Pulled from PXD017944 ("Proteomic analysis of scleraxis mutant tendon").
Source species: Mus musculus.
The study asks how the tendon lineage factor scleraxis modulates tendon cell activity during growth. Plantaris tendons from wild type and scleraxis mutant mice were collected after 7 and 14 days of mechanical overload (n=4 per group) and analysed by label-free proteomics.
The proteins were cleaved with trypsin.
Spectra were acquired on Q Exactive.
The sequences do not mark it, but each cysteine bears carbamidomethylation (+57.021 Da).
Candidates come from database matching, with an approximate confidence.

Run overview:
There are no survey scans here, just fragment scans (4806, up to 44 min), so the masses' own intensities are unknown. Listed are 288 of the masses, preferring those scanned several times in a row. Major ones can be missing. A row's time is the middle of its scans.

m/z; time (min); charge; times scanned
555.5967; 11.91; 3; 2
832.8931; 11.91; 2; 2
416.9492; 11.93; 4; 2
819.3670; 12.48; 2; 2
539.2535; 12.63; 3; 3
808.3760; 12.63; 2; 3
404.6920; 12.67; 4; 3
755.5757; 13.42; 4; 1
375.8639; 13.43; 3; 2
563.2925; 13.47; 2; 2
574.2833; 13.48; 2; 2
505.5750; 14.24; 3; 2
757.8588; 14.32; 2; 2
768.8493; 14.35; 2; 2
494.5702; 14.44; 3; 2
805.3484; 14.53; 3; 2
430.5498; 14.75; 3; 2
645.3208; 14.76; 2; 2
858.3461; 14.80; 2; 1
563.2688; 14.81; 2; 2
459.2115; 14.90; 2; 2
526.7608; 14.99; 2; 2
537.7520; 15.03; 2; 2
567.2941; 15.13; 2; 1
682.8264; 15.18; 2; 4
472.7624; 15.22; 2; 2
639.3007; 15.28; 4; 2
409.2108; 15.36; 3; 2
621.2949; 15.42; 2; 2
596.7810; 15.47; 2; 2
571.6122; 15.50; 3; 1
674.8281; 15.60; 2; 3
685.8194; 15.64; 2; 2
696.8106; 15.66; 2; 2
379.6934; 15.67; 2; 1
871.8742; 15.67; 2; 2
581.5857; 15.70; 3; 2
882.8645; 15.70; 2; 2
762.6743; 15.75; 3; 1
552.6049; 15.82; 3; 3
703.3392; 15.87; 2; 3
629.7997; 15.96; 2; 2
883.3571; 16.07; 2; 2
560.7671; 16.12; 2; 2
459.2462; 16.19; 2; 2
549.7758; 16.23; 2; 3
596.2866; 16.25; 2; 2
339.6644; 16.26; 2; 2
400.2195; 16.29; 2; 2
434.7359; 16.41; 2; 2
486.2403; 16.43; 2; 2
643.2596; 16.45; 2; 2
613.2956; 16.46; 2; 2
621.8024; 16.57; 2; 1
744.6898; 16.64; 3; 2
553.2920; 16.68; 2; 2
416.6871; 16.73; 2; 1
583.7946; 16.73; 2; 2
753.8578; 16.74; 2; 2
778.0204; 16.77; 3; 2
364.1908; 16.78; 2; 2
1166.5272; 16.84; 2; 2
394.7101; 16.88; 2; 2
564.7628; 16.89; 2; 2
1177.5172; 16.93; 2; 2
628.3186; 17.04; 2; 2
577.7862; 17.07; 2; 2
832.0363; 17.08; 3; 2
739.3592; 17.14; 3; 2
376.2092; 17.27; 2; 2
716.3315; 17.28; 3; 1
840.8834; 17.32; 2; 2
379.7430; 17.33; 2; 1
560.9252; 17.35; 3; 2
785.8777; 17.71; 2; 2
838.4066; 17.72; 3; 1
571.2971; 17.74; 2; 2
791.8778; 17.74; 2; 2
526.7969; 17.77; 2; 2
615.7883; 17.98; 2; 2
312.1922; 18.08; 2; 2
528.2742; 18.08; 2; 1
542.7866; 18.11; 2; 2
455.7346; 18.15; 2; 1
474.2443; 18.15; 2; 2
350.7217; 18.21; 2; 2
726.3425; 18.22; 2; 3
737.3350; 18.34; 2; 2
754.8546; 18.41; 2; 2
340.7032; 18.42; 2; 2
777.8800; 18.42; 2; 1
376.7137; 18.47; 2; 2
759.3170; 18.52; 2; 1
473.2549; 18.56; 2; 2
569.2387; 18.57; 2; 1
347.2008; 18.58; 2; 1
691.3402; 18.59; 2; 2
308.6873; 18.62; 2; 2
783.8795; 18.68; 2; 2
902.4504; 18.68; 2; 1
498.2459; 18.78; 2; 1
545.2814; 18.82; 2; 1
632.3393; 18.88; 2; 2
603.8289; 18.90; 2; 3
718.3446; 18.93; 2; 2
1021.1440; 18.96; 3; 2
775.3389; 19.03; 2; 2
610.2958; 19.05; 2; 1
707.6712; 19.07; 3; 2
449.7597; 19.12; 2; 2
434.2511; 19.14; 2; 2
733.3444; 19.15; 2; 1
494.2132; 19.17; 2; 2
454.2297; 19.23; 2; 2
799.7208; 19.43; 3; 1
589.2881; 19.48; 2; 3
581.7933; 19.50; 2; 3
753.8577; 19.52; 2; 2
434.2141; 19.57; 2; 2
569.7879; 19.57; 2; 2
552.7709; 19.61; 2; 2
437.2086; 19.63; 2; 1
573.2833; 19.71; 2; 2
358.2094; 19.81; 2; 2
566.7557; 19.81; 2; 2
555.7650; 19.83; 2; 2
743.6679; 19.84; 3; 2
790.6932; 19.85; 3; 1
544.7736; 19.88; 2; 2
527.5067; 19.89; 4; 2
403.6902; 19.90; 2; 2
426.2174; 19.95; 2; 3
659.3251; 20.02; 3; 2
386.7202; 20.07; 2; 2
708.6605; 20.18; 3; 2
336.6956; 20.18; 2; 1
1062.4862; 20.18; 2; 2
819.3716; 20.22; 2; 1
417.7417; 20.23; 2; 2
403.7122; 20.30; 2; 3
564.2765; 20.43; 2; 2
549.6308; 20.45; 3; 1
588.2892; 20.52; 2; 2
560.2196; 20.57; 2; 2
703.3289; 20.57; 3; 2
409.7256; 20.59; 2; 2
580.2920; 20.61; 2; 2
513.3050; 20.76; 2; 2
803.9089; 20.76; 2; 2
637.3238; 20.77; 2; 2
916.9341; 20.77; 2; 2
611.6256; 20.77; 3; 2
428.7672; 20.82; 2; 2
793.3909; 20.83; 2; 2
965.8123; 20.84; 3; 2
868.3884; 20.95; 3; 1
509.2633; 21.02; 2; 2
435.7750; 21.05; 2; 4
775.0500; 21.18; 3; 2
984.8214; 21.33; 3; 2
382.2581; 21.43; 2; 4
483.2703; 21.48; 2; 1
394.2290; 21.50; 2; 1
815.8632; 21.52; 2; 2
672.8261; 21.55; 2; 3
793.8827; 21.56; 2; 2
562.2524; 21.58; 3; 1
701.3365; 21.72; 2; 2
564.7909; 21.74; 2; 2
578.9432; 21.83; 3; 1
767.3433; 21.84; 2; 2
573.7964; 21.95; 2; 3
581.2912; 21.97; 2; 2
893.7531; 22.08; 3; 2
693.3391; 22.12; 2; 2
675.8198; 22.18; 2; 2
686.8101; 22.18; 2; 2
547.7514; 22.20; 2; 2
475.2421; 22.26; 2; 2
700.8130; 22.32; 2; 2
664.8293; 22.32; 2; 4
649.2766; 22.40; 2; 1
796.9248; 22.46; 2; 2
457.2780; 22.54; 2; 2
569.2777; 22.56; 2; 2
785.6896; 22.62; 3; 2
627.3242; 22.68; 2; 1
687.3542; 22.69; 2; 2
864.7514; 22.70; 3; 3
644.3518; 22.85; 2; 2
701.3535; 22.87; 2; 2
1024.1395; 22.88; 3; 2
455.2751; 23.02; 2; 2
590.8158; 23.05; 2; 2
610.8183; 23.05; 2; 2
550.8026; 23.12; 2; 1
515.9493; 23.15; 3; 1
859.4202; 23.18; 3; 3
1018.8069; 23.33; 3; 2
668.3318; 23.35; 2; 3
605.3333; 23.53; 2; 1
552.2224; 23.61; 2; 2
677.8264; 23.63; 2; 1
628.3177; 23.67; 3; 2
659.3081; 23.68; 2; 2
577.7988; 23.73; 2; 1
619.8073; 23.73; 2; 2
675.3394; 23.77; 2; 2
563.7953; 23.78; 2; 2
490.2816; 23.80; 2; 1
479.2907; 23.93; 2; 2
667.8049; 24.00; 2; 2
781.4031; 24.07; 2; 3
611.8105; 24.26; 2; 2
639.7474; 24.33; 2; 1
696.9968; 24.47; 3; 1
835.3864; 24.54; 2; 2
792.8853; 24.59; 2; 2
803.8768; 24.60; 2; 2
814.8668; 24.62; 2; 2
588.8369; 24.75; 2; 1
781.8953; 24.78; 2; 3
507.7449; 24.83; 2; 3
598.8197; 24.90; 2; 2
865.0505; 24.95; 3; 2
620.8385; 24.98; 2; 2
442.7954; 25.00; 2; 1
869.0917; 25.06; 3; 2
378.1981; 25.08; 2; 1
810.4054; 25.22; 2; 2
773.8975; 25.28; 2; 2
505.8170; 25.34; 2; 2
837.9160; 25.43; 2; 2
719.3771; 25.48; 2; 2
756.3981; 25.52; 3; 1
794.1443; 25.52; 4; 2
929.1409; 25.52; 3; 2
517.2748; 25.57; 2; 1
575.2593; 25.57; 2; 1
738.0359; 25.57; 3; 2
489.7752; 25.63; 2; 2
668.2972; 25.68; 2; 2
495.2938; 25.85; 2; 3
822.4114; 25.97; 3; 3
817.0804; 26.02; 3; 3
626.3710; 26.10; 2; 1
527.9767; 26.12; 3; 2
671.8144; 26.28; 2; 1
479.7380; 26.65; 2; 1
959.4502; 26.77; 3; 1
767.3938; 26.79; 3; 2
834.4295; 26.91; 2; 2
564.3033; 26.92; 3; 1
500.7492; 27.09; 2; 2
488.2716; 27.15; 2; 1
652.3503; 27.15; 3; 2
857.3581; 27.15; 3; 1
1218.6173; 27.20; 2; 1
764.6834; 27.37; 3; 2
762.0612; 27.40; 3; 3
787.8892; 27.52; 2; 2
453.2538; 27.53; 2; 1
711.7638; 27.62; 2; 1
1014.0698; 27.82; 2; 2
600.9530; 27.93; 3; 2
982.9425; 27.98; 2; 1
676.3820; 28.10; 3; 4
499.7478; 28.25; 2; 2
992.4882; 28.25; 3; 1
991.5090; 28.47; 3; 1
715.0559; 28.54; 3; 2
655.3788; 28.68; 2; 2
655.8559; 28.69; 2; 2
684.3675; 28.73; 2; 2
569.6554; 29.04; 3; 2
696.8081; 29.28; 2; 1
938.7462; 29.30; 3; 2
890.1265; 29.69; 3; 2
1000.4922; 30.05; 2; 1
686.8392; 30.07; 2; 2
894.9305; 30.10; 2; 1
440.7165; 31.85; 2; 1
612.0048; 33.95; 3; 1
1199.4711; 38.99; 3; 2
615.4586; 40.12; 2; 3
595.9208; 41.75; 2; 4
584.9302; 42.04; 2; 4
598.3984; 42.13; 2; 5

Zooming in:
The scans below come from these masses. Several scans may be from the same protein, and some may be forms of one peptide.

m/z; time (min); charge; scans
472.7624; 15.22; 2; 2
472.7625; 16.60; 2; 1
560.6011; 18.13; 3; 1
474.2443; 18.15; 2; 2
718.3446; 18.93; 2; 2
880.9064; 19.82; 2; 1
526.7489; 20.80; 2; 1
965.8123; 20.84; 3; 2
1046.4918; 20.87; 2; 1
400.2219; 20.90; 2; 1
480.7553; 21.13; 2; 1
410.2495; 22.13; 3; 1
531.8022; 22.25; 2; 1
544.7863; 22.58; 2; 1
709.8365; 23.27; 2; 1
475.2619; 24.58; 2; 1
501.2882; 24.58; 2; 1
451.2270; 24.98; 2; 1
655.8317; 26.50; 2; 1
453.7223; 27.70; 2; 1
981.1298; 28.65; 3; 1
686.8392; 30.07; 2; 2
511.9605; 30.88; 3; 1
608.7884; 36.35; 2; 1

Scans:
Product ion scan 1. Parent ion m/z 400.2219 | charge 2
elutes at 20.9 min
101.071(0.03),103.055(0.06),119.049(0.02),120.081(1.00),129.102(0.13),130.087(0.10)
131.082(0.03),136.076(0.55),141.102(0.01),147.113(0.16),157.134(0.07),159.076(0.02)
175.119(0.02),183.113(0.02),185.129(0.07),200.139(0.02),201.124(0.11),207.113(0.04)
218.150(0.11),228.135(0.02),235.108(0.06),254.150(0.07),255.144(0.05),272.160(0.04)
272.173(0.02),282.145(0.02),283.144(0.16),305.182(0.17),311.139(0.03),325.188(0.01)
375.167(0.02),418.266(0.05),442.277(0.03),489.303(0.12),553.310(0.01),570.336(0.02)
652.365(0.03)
Explained peaks: y(1) = 147.11; y(2) = 218.15; y(3) = 305.18; y(4) = 418.27; y(5) = 489.30; y(6) = 652.37; b(2) = 311.14; y(1)-H2O = 129.10; y(1)-NH3 = 130.09; y(2)-H2O = 200.14; y(2)-NH3 = 201.12; a(2) = 283.14; int(SA-CO) = 131.08; int(AL-CO) = 157.13; int(SA) = 159.08; int(AL) = 185.13; int(YA-CO) = 207.11; int(YA) = 235.11; int(ALS-H2O) = 254.15; int(ALS) = 272.16; F immonium = 120.08; Y immonium = 136.08
Possible sequences: {"FYALSAK": "95%"}

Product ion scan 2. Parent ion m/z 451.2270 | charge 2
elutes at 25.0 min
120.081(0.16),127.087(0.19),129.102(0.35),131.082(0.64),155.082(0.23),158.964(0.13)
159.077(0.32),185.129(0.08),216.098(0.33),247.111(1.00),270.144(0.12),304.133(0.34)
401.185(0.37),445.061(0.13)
Explained peaks: y(2) = 247.11; y(3) = 304.13; y(4) = 401.19; b(2) = 159.08; b(3) = 216.10; a(2) = 131.08; int(PG-CO) = 127.09; int(PG) = 155.08
Possible sequences: {"SAGVSVPGPM": "99%"}

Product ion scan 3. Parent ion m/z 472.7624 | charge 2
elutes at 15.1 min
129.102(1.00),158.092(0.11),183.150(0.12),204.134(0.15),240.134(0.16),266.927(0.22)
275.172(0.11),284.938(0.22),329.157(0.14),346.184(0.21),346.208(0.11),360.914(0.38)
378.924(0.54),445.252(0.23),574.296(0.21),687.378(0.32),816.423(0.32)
Explained peaks: y(4) = 346.18; y(5) = 445.25; y(6) = 574.30; y(7) = 687.38; y(8) = 816.42; y(1)-NH3 = 158.09; y(4)-NH3 = 329.16; b(2)-H2O = 240.13
Possible sequences: {"KEIEVGGGR": "99%"}

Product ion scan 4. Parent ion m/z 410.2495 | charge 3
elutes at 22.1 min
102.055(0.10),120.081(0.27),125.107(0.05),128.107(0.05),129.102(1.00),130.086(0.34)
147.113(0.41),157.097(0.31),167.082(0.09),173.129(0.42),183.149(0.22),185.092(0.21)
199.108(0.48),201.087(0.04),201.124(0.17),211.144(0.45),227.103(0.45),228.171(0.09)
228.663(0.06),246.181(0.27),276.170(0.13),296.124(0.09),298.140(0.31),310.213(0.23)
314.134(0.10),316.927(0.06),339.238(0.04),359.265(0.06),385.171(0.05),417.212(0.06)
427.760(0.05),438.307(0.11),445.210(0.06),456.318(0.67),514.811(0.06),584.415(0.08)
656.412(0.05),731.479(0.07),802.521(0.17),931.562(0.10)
Explained peaks: y(1) = 147.11; y(2) = 246.18; y(3) = 359.27; y(4) = 456.32; y(4) 2+ = 228.66; y(5) = 584.42; y(6) = 731.48; y(7) = 802.52; y(8) = 931.56; y(9) 2+ = 514.81; b(2) = 201.12; y(1)-H2O = 129.10; y(1)-NH3 = 130.09; y(2)-H2O = 228.17; y(4)-H2O = 438.31; a(2) = 173.13; int(SPE-H2O) = 296.12; int(PEA) = 298.14; int(PLV) = 310.21; int(SPE) = 314.13; int(KPL) = 339.24; int(SPEA) = 385.17; int(PEAF) = 445.21; E immonium = 102.06; F immonium = 120.08
Possible sequences: {"ISPEAFKPLVK": "99%"}

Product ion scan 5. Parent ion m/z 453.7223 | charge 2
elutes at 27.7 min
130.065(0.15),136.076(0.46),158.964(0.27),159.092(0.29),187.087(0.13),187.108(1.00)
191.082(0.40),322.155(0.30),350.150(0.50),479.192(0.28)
Explained peaks: y(2) = 187.11; b(2) = 350.15; b(3) = 479.19; a(2) = 322.16; Y immonium = 136.08; W immonium = 159.09
Possible sequences: {"YWEIQPA": "90%"}

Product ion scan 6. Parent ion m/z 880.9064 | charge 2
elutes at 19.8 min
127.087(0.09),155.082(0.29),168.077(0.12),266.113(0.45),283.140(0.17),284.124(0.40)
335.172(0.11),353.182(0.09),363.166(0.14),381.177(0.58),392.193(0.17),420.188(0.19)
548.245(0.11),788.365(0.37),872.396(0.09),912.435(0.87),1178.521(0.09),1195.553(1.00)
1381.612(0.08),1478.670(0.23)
Explained peaks: y(10) = 912.44; y(13) = 1195.55; y(15) = 1381.61; y(16) = 1478.67; y(17) 2+ = 788.37; b(3) = 283.14; y(13)-NH3 = 1178.52; b(2)-H2O = 168.08; b(3)-NH3 = 266.11; b(4)-NH3 = 363.17; b(5)-NH3 = 420.19; b(6)-H2O = 548.25; precursor-NH3 2+ = 872.40; int(GP-CO) = 127.09; int(GP) = 155.08; int(PGE) = 284.12; int(PPGE) = 381.18
Possible sequences: {"QGPPGEPGEPGGSGPMGPR": "90%"}

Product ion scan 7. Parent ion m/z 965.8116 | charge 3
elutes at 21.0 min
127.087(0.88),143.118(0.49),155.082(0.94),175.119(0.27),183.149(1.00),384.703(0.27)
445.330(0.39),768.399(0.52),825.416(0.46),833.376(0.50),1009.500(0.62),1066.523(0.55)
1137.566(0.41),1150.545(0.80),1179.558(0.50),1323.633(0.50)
Explained peaks: y(1) = 175.12; y(8) = 768.40; y(8) 2+ = 384.70; y(9) = 825.42; y(11) = 1009.50; y(12) = 1066.52; y(13) = 1137.57; y(15) = 1323.63; y(26) 2+ = 1150.55; a(2) = 143.12; int(GP-CO) = 127.09; int(GP) = 155.08
Possible sequences: {"GLTGPIGPP[+15.9949]GPAGAP[+15.9949]GDKGEAGPSGPP[+15.9949]GPTGAR": "25%"}

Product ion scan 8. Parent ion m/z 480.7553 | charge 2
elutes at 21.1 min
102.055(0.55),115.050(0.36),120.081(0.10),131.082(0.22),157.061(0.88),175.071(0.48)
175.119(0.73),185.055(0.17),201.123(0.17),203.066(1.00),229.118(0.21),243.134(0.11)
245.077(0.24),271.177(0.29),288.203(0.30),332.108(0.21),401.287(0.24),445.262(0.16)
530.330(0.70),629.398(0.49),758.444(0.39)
Explained peaks: y(1) = 175.12; y(2) = 288.20; y(3) = 401.29; y(4) = 530.33; y(5) = 629.40; y(6) = 758.44; b(2) = 203.07; b(3) = 332.11; y(2)-NH3 = 271.18; b(2)-H2O = 185.06; a(2) = 175.07; int(EV-CO) = 201.12; int(EV) = 229.12; int(EI) = 243.13; int(DE) = 245.08; E immonium = 102.06
Possible sequences: {"SDEVEIIR": "99%"}

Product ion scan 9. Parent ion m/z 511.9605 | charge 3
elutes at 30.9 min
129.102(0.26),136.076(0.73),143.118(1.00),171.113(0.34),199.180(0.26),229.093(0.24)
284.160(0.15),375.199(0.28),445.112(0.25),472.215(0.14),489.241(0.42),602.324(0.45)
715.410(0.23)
Explained peaks: y(3) = 375.20; y(4) = 489.24; y(5) = 602.32; y(6) = 715.41; b(2) = 171.11; y(1)-H2O = 129.10; y(4)-NH3 = 472.22; a(2) = 143.12; int(NN) = 229.09; Y immonium = 136.08
Possible sequences: {"GLTSLYALILNNNK": "90%"}

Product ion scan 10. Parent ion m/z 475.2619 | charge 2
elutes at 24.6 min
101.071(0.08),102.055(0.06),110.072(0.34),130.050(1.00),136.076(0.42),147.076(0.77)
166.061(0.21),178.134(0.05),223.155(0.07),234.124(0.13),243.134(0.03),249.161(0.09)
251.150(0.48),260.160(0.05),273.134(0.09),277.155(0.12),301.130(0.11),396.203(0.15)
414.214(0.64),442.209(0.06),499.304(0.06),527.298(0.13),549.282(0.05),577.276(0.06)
Explained peaks: y(1) = 147.08; y(2) = 260.16; b(2) = 251.15; b(3) = 414.21; b(4) = 527.30; y(1)-NH3 = 130.05; y(2)-NH3 = 243.13; b(3)-H2O = 396.20; a(2) = 223.16; a(4) = 499.30; int(YL-CO) = 249.16; int(HY-CO) = 273.13; int(YL) = 277.16; int(HY) = 301.13; int(HYLY) = 577.28; Q immonium = 101.07; H immonium = 110.07; Y immonium = 136.08
Possible sequences: {"IHYLYLQ": "98%"}

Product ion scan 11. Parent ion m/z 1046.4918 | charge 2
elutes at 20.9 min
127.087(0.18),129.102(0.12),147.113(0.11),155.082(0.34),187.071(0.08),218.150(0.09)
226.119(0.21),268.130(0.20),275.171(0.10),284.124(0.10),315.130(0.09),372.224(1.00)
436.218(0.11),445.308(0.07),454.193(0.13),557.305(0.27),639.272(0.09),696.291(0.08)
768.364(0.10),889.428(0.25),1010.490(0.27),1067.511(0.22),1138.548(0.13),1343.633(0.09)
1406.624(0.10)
Explained peaks: y(1) = 147.11; y(2) = 218.15; y(3) = 275.17; y(4) = 372.22; y(6) = 557.31; y(11) = 1010.49; y(12) = 1067.51; y(13) = 1138.55; y(20) 2+ = 889.43; b(2) = 187.07; b(4) = 315.13; y(1)-H2O = 129.10; int(GP-CO) = 127.09; int(GP) = 155.08; int(QP) = 226.12; int(GPP[+15.9949]) = 268.13; int(PP[+15.9949]GPA) = 436.22; int(PP[+15.9949]GAD) = 454.19
Possible sequences: {"GEAGPP[+15.9949]GPAGFAGPP[+15.9949]GADGQPGAK": "35%"}

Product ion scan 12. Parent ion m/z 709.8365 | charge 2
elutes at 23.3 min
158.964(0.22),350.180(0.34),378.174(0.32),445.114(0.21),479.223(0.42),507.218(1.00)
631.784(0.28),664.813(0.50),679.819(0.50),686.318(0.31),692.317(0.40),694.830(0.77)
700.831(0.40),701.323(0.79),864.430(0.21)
Explained peaks: none
Possible sequences: no reliable match

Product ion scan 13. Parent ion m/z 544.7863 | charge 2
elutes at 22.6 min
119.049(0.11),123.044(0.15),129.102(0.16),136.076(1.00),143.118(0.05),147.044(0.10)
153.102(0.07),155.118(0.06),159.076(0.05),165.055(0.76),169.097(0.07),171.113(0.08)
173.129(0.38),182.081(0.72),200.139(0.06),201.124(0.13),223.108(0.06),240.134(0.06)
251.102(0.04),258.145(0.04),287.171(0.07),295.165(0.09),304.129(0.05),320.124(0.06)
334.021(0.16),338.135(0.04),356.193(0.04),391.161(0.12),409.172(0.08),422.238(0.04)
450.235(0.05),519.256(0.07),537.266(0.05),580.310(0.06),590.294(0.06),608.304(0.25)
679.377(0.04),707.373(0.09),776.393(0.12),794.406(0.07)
Explained peaks: y(1) = 182.08; y(2) = 295.17; b(2) = 200.14; b(3) = 287.17; b(4) = 450.24; b(5) = 537.27; b(6) = 608.30; b(7) = 707.37; b(8) = 794.41; b(5)-H2O = 519.26; b(6)-H2O = 590.29; b(8)-H2O = 776.39; a(4) = 422.24; a(6) = 580.31; a(7) = 679.38; int(AV-CO) = 143.12; int(AS) = 159.08; int(AV) = 171.11; int(SL-CO) = 173.13; int(SL) = 201.12; int(SY-CO) = 223.11; int(SAV-H2O) = 240.13; int(SY) = 251.10; int(SAV) = 258.15; int(SYS-H2O) = 320.12; int(SYS) = 338.14; int(ASYS) = 409.17; Y immonium = 136.08
Possible sequences: {"KASYSAVSLY": "99%"}

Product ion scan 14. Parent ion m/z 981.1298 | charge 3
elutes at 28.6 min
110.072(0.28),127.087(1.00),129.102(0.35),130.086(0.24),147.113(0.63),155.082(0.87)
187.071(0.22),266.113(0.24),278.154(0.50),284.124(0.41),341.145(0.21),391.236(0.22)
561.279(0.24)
Explained peaks: y(1) = 147.11; y(2) = 278.15; y(3) = 391.24; b(2) = 155.08; b(3) = 284.12; b(4) = 341.15; y(1)-H2O = 129.10; y(1)-NH3 = 130.09; b(3)-H2O = 266.11; a(2) = 127.09; int(EG) = 187.07; int(PP[+15.9949]GHVG) = 561.28; H immonium = 110.07
Possible sequences: {"GPEGP[+15.9949]QGPP[+15.9949]GHVGPP[+15.9949]GPDECEILDIIMK": "5%", "GPEGPQGPP[+15.9949]GHVGPP[+15.9949]GP[+15.9949]DECEILDIIMK": "5%", "GPEGPQGPP[+15.9949]GHVGP[+15.9949]P[+15.9949]GPDECEILDIIMK": "5%", "GPEGPQGP[+15.9949]P[+15.9949]GHVGPP[+15.9949]GPDECEILDIIMK": "5%"}

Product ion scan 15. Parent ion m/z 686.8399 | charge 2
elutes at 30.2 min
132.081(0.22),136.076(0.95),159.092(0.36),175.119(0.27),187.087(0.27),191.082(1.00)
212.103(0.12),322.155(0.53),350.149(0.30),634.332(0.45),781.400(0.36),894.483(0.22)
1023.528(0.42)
Explained peaks: y(1) = 175.12; y(5) = 634.33; y(6) = 781.40; y(7) = 894.48; y(8) = 1023.53; b(2) = 350.15; a(2) = 322.16; int(PN) = 212.10; Y immonium = 136.08; W immonium = 159.09
Possible sequences: {"YWEIFPNTFR": "99%"}

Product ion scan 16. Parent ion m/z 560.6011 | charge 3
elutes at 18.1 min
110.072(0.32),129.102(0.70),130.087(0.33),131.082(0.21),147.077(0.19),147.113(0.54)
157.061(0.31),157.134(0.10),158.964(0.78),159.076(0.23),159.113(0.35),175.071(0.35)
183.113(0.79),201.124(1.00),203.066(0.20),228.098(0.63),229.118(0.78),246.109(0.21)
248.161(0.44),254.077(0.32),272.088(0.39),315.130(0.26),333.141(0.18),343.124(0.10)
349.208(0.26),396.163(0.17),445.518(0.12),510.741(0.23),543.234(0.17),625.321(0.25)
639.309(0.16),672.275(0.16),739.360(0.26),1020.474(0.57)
Explained peaks: y(1) = 147.11; y(2) = 248.16; y(3) = 349.21; y(5) = 625.32; y(6) = 739.36; y(9) = 1020.47; y(9) 2+ = 510.74; y(12) 2+ = 639.31; b(2) = 229.12; y(1)-H2O = 129.10; y(1)-NH3 = 130.09; a(2) = 201.12; int(SA-CO) = 131.08; int(SS-CO) = 147.08; int(SS-H2O) = 157.06; int(SA) = 159.08; int(SS) = 175.07; int(DS) = 203.07; int(SSA-H2O) = 228.10; int(SSA) = 246.11; int(SSAS) = 333.14; int(GSHN) = 396.16; H immonium = 110.07
Possible sequences: {"LDSSASVGSHNFETTK": "99%"}

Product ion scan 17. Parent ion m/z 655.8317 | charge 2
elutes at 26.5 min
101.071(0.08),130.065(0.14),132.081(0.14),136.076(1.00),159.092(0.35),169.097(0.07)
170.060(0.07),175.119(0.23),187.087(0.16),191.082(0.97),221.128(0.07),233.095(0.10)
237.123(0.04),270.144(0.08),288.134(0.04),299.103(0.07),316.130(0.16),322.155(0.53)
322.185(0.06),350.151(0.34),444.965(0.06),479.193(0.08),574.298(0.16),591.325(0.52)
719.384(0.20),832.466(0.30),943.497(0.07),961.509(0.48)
Compared with scan 5, the neutral mass is about 404.22 Da heavier. Recurring here: that scan's b(2) and b(3). Shifted by that mass: scan 5's y(2) to 591.33 (y(5) here).
Explained peaks: y(1) = 175.12; y(2) = 322.19; y(5) = 591.33; y(6) = 719.38; y(7) = 832.47; y(8) = 961.51; y(9) 2+ = 574.30; b(2) = 350.15; b(3) = 479.19; y(8)-H2O = 943.50; a(2) = 322.16; int(PA) = 169.10; int(PAT) = 270.14; int(WE-CO) = 288.13; int(WE) = 316.13; Q immonium = 101.07; Y immonium = 136.08; W immonium = 159.09
Possible sequences: {"YWEIQPATFR": "99%"}

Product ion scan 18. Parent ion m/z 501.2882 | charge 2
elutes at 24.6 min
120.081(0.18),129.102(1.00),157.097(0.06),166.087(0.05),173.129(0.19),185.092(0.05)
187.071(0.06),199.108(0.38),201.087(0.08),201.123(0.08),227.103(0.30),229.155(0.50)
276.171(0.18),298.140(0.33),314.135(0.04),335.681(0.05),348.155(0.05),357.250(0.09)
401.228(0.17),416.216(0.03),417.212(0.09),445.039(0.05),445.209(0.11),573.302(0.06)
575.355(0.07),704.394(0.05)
Compared with scan 4, this peptide measures about 227.16 Da lighter. Shared peaks include that scan's b(2). Shifted by that mass, divided by the ion's charge: scan 4's y(4) to 229.16 (y(2) here), y(5) to 357.25 (y(3) here), y(7) to 575.36 (y(5) here), y(8) to 704.39 (y(6) here), y(9) 2+ to 401.23 (y(7) 2+ here).
Explained peaks: y(2) = 229.16; y(3) = 357.25; y(5) = 575.36; y(6) = 704.39; y(7) 2+ = 401.23; b(2) = 201.12; a(2) = 173.13; int(PEA) = 298.14; int(SPE) = 314.14; int(EAF) = 348.16; int(PEAF) = 445.21; int(PEAFK) = 573.30; F immonium = 120.08
Possible sequences: {"ISPEAFKPL": "99%"}

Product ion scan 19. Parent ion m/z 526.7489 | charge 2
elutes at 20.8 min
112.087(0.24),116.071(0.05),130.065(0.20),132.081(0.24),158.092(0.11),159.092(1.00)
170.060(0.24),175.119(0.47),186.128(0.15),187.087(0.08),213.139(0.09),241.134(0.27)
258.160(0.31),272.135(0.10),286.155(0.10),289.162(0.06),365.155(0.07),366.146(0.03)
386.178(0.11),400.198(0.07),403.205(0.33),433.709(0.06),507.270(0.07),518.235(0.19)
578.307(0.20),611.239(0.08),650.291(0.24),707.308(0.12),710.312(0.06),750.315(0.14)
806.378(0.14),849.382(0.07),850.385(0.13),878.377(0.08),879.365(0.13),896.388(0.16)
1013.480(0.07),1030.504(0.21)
Explained peaks: y(1) = 175.12; y(2) = 289.16; y(3) = 403.21; y(7) 2+ = 433.71; b(2) = 286.16; b(3) = 400.20; b(5) = 650.29; b(7) = 878.38; y(1)-NH3 = 158.09; y(2)-NH3 = 272.14; y(3)-NH3 = 386.18; y(6)-NH3 = 750.32; y(7)-NH3 = 849.38; a(2) = 258.16; a(7) = 850.39; precursor-NH3 2+ = 518.24; R-NH3 immonium = 112.09; W immonium = 159.09
Possible sequences: {"WVNLDNNR with a sodium ion in place of a proton (+21.982 Da); the site is not settled": "90%"}

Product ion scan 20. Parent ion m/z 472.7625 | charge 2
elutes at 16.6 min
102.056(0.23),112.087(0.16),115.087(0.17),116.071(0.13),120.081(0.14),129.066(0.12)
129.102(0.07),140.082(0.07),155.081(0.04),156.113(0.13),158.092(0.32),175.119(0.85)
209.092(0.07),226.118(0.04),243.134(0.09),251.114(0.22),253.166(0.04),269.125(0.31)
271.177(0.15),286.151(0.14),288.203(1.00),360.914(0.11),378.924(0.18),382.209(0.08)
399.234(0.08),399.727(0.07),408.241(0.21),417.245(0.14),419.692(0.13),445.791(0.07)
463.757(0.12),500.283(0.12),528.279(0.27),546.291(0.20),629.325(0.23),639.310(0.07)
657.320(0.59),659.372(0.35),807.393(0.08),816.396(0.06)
Explained peaks: y(1) = 175.12; y(2) = 288.20; y(3) = 417.25; y(4) = 546.29; y(5) = 659.37; y(6) 2+ = 408.24; b(2) = 286.15; b(3) = 399.23; b(4) = 528.28; b(5) = 657.32; y(1)-NH3 = 158.09; y(2)-NH3 = 271.18; y(6)-NH3 2+ = 399.73; b(2)-NH3 = 269.13; b(3)-NH3 = 382.21; b(5)-H2O = 639.31; a(1) = 102.06; a(4) = 500.28; a(5) = 629.33; precursor-H2O 2+ = 463.76; int(IE) = 243.13; R-NH3 immonium = 112.09
Possible sequences: {"ERIEEIR": "90%"}

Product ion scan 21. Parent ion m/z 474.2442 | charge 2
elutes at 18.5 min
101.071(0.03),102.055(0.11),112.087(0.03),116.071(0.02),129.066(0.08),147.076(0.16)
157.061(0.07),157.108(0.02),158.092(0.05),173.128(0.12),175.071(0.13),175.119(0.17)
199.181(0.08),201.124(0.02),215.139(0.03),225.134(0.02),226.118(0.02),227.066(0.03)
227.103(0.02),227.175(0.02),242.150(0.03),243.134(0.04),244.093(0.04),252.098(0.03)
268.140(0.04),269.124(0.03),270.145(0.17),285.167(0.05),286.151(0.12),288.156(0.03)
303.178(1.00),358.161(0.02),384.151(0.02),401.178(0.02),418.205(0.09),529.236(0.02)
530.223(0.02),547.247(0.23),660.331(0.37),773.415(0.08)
Explained peaks: y(1) = 175.12; y(2) = 303.18; y(3) = 418.21; y(4) = 547.25; y(5) = 660.33; y(6) = 773.42; b(2) = 175.07; b(3) = 288.16; y(1)-H2O = 157.11; y(1)-NH3 = 158.09; y(2)-H2O = 285.17; y(2)-NH3 = 286.15; y(3)-NH3 = 401.18; y(4)-H2O = 529.24; y(4)-NH3 = 530.22; b(2)-H2O = 157.06; b(3)-H2O = 270.15; a(2) = 147.08; int(SI-CO) = 173.13; int(IL-CO) = 199.18; int(SI) = 201.12; int(LE-CO) = 215.14; int(IL) = 227.18; int(LE) = 243.13; int(DQ) = 244.09; int(LED) = 358.16; Q immonium = 101.07; E immonium = 102.06; R-NH3 immonium = 112.09
Possible sequences: {"SSILEDQR": "99%"}

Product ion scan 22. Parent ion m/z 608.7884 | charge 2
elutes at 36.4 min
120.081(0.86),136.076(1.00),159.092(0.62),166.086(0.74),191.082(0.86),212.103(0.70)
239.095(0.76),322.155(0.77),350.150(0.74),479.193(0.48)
Explained peaks: y(1) = 166.09; b(2) = 350.15; b(3) = 479.19; a(2) = 322.16; int(PN) = 212.10; F immonium = 120.08; Y immonium = 136.08; W immonium = 159.09
Possible sequences: {"YWEIFPNTF": "60%"}

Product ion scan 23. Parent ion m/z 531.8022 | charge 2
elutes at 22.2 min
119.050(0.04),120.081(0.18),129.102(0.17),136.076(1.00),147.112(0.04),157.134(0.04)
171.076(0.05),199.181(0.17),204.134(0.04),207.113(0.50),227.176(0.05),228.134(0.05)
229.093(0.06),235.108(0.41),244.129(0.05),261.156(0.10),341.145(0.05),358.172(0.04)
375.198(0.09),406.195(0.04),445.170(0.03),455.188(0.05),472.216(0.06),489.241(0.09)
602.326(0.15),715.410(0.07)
Relative to scan 9, the neutral mass is about 471.27 Da lighter. Shared peaks include scan 9's y(3), y(4), y(5) and y(6).
Explained peaks: y(1) = 147.11; y(2) = 261.16; y(3) = 375.20; y(4) = 489.24; y(5) = 602.33; y(6) = 715.41; b(2) = 235.11; y(1)-H2O = 129.10; y(2)-NH3 = 244.13; y(3)-NH3 = 358.17; y(4)-NH3 = 472.22; a(2) = 207.11; int(LI-CO) = 199.18; int(LI) = 227.18; int(LN) = 228.13; int(NN) = 229.09; Y immonium = 136.08
Possible sequences: {"YALILNNNK": "99%"}

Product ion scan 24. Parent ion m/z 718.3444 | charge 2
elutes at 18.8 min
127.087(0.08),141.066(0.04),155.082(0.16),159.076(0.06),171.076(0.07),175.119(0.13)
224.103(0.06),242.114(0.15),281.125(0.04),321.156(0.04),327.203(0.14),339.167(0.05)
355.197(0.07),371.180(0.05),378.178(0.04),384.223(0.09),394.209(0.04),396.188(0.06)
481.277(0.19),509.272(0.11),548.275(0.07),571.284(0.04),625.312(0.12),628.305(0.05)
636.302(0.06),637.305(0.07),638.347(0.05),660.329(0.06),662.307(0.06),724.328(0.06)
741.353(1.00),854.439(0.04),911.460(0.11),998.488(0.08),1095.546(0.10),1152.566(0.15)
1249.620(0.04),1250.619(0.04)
Explained peaks: y(1) = 175.12; y(5) = 571.28; y(6) = 628.31; y(7) = 741.35; y(7) 2+ = 371.18; y(8) = 854.44; y(9) = 911.46; y(10) = 998.49; y(11) = 1095.55; y(11) 2+ = 548.28; y(12) = 1152.57; y(13) = 1249.62; y(13) 2+ = 625.31; y(7)-NH3 = 724.33; a(2) = 159.08; int(PG-CO) = 127.09; int(PG) = 155.08; int(P[+15.9949]G) = 171.08; int(GPS-H2O) = 224.10; int(GPS) = 242.11; int(PGPS) = 339.17; int(PSGL) = 355.20; int(PGPSG) = 396.19; int(PGPSGL) = 509.27; y(13) M+1 = 1250.62
Possible sequences: {"GEPGPSGLP[+15.9949]GPP[+15.9949]GER": "70%"}

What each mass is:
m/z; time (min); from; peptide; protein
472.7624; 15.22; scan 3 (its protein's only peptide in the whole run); KEIEVGGGR; Rps7 (rests on one peptide)
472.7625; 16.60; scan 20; ERIEEIR; -
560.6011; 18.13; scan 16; LDSSASVGSHNFETTK; Col6a1
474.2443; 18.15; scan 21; SSILEDQR; Fgb
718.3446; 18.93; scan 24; GEPGPSGLP[+15.9949]GPP[+15.9949]GER (uncertain); Col1a1, if the peptide is right
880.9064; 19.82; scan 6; QGPPGEPGEPGGSGPMGPR; Col1a1
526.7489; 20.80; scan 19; WVNLDNNR + a sodium ion in place of a proton (+21.982 Da) (site open); Prelp
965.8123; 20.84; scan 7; GLTGPIGPP[+15.9949]GPAGAP[+15.9949]GDKGEAGPSGPP[+15.9949]GPTGAR (only a guess); Col1a1, if the peptide is right
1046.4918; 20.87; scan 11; GEAGPP[+15.9949]GPAGFAGPP[+15.9949]GADGQPGAK (only a guess); Col1a1, if the peptide is right
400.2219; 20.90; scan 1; FYALSAK; Calr
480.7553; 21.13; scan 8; SDEVEIIR; Col6a1
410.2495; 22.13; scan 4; ISPEAFKPLVK; Dcn
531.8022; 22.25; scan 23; YALILNNNK; Aspn
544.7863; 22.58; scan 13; KASYSAVSLY; Dcn
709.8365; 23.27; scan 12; unknown; -
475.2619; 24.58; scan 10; IHYLYLQ; Prelp
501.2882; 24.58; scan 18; ISPEAFKPL; Dcn
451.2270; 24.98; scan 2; SAGVSVPGPM; Col1a1
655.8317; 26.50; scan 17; YWEIQPATFR; Aspn
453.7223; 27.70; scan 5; YWEIQPA; Aspn
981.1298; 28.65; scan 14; GPEGP[+15.9949]QGPP[+15.9949]GHVGPP[+15.9949]GPDECEILDIIMK (only a guess); Col6a1, if the peptide is right
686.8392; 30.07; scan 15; YWEIFPNTFR; Dcn
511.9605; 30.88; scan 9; GLTSLYALILNNNK; Aspn
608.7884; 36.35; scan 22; YWEIFPNTF (uncertain); Dcn, if the peptide is right

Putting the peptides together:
- Scans 2 and 6: 2 peptides of Collagen alpha-1(I) chain (Col1a1, P11087). These scans cover residues 161-170 and 191-209 of its 1453 residues. Scans 7, 11 and 24 may belong here too.
- Scans 4, 13, 15 and 18: 4 peptides of Decorin (Dcn, P28654). These scans cover residues 115-125, 316-325 and 331-340 of its 354 residues. Scan 22 may belong here too.
- Scans 5, 9, 17 and 23: 4 peptides of Asporin (Aspn, Q99MQ4). These scans cover residues 117-130 and 349-358 of its 373 residues.
- Scans 8 and 16: 2 peptides of Collagen alpha-1(VI) chain (Col6a1, Q04857). These scans cover residues 93-100 and 831-846 of its 1025 residues. Scan 14 may belong here too.
- Scans 10 and 19: 2 peptides of Prolargin (Prelp, Q9JK53). These scans cover residues 100-106 and 126-133 of its 378 residues.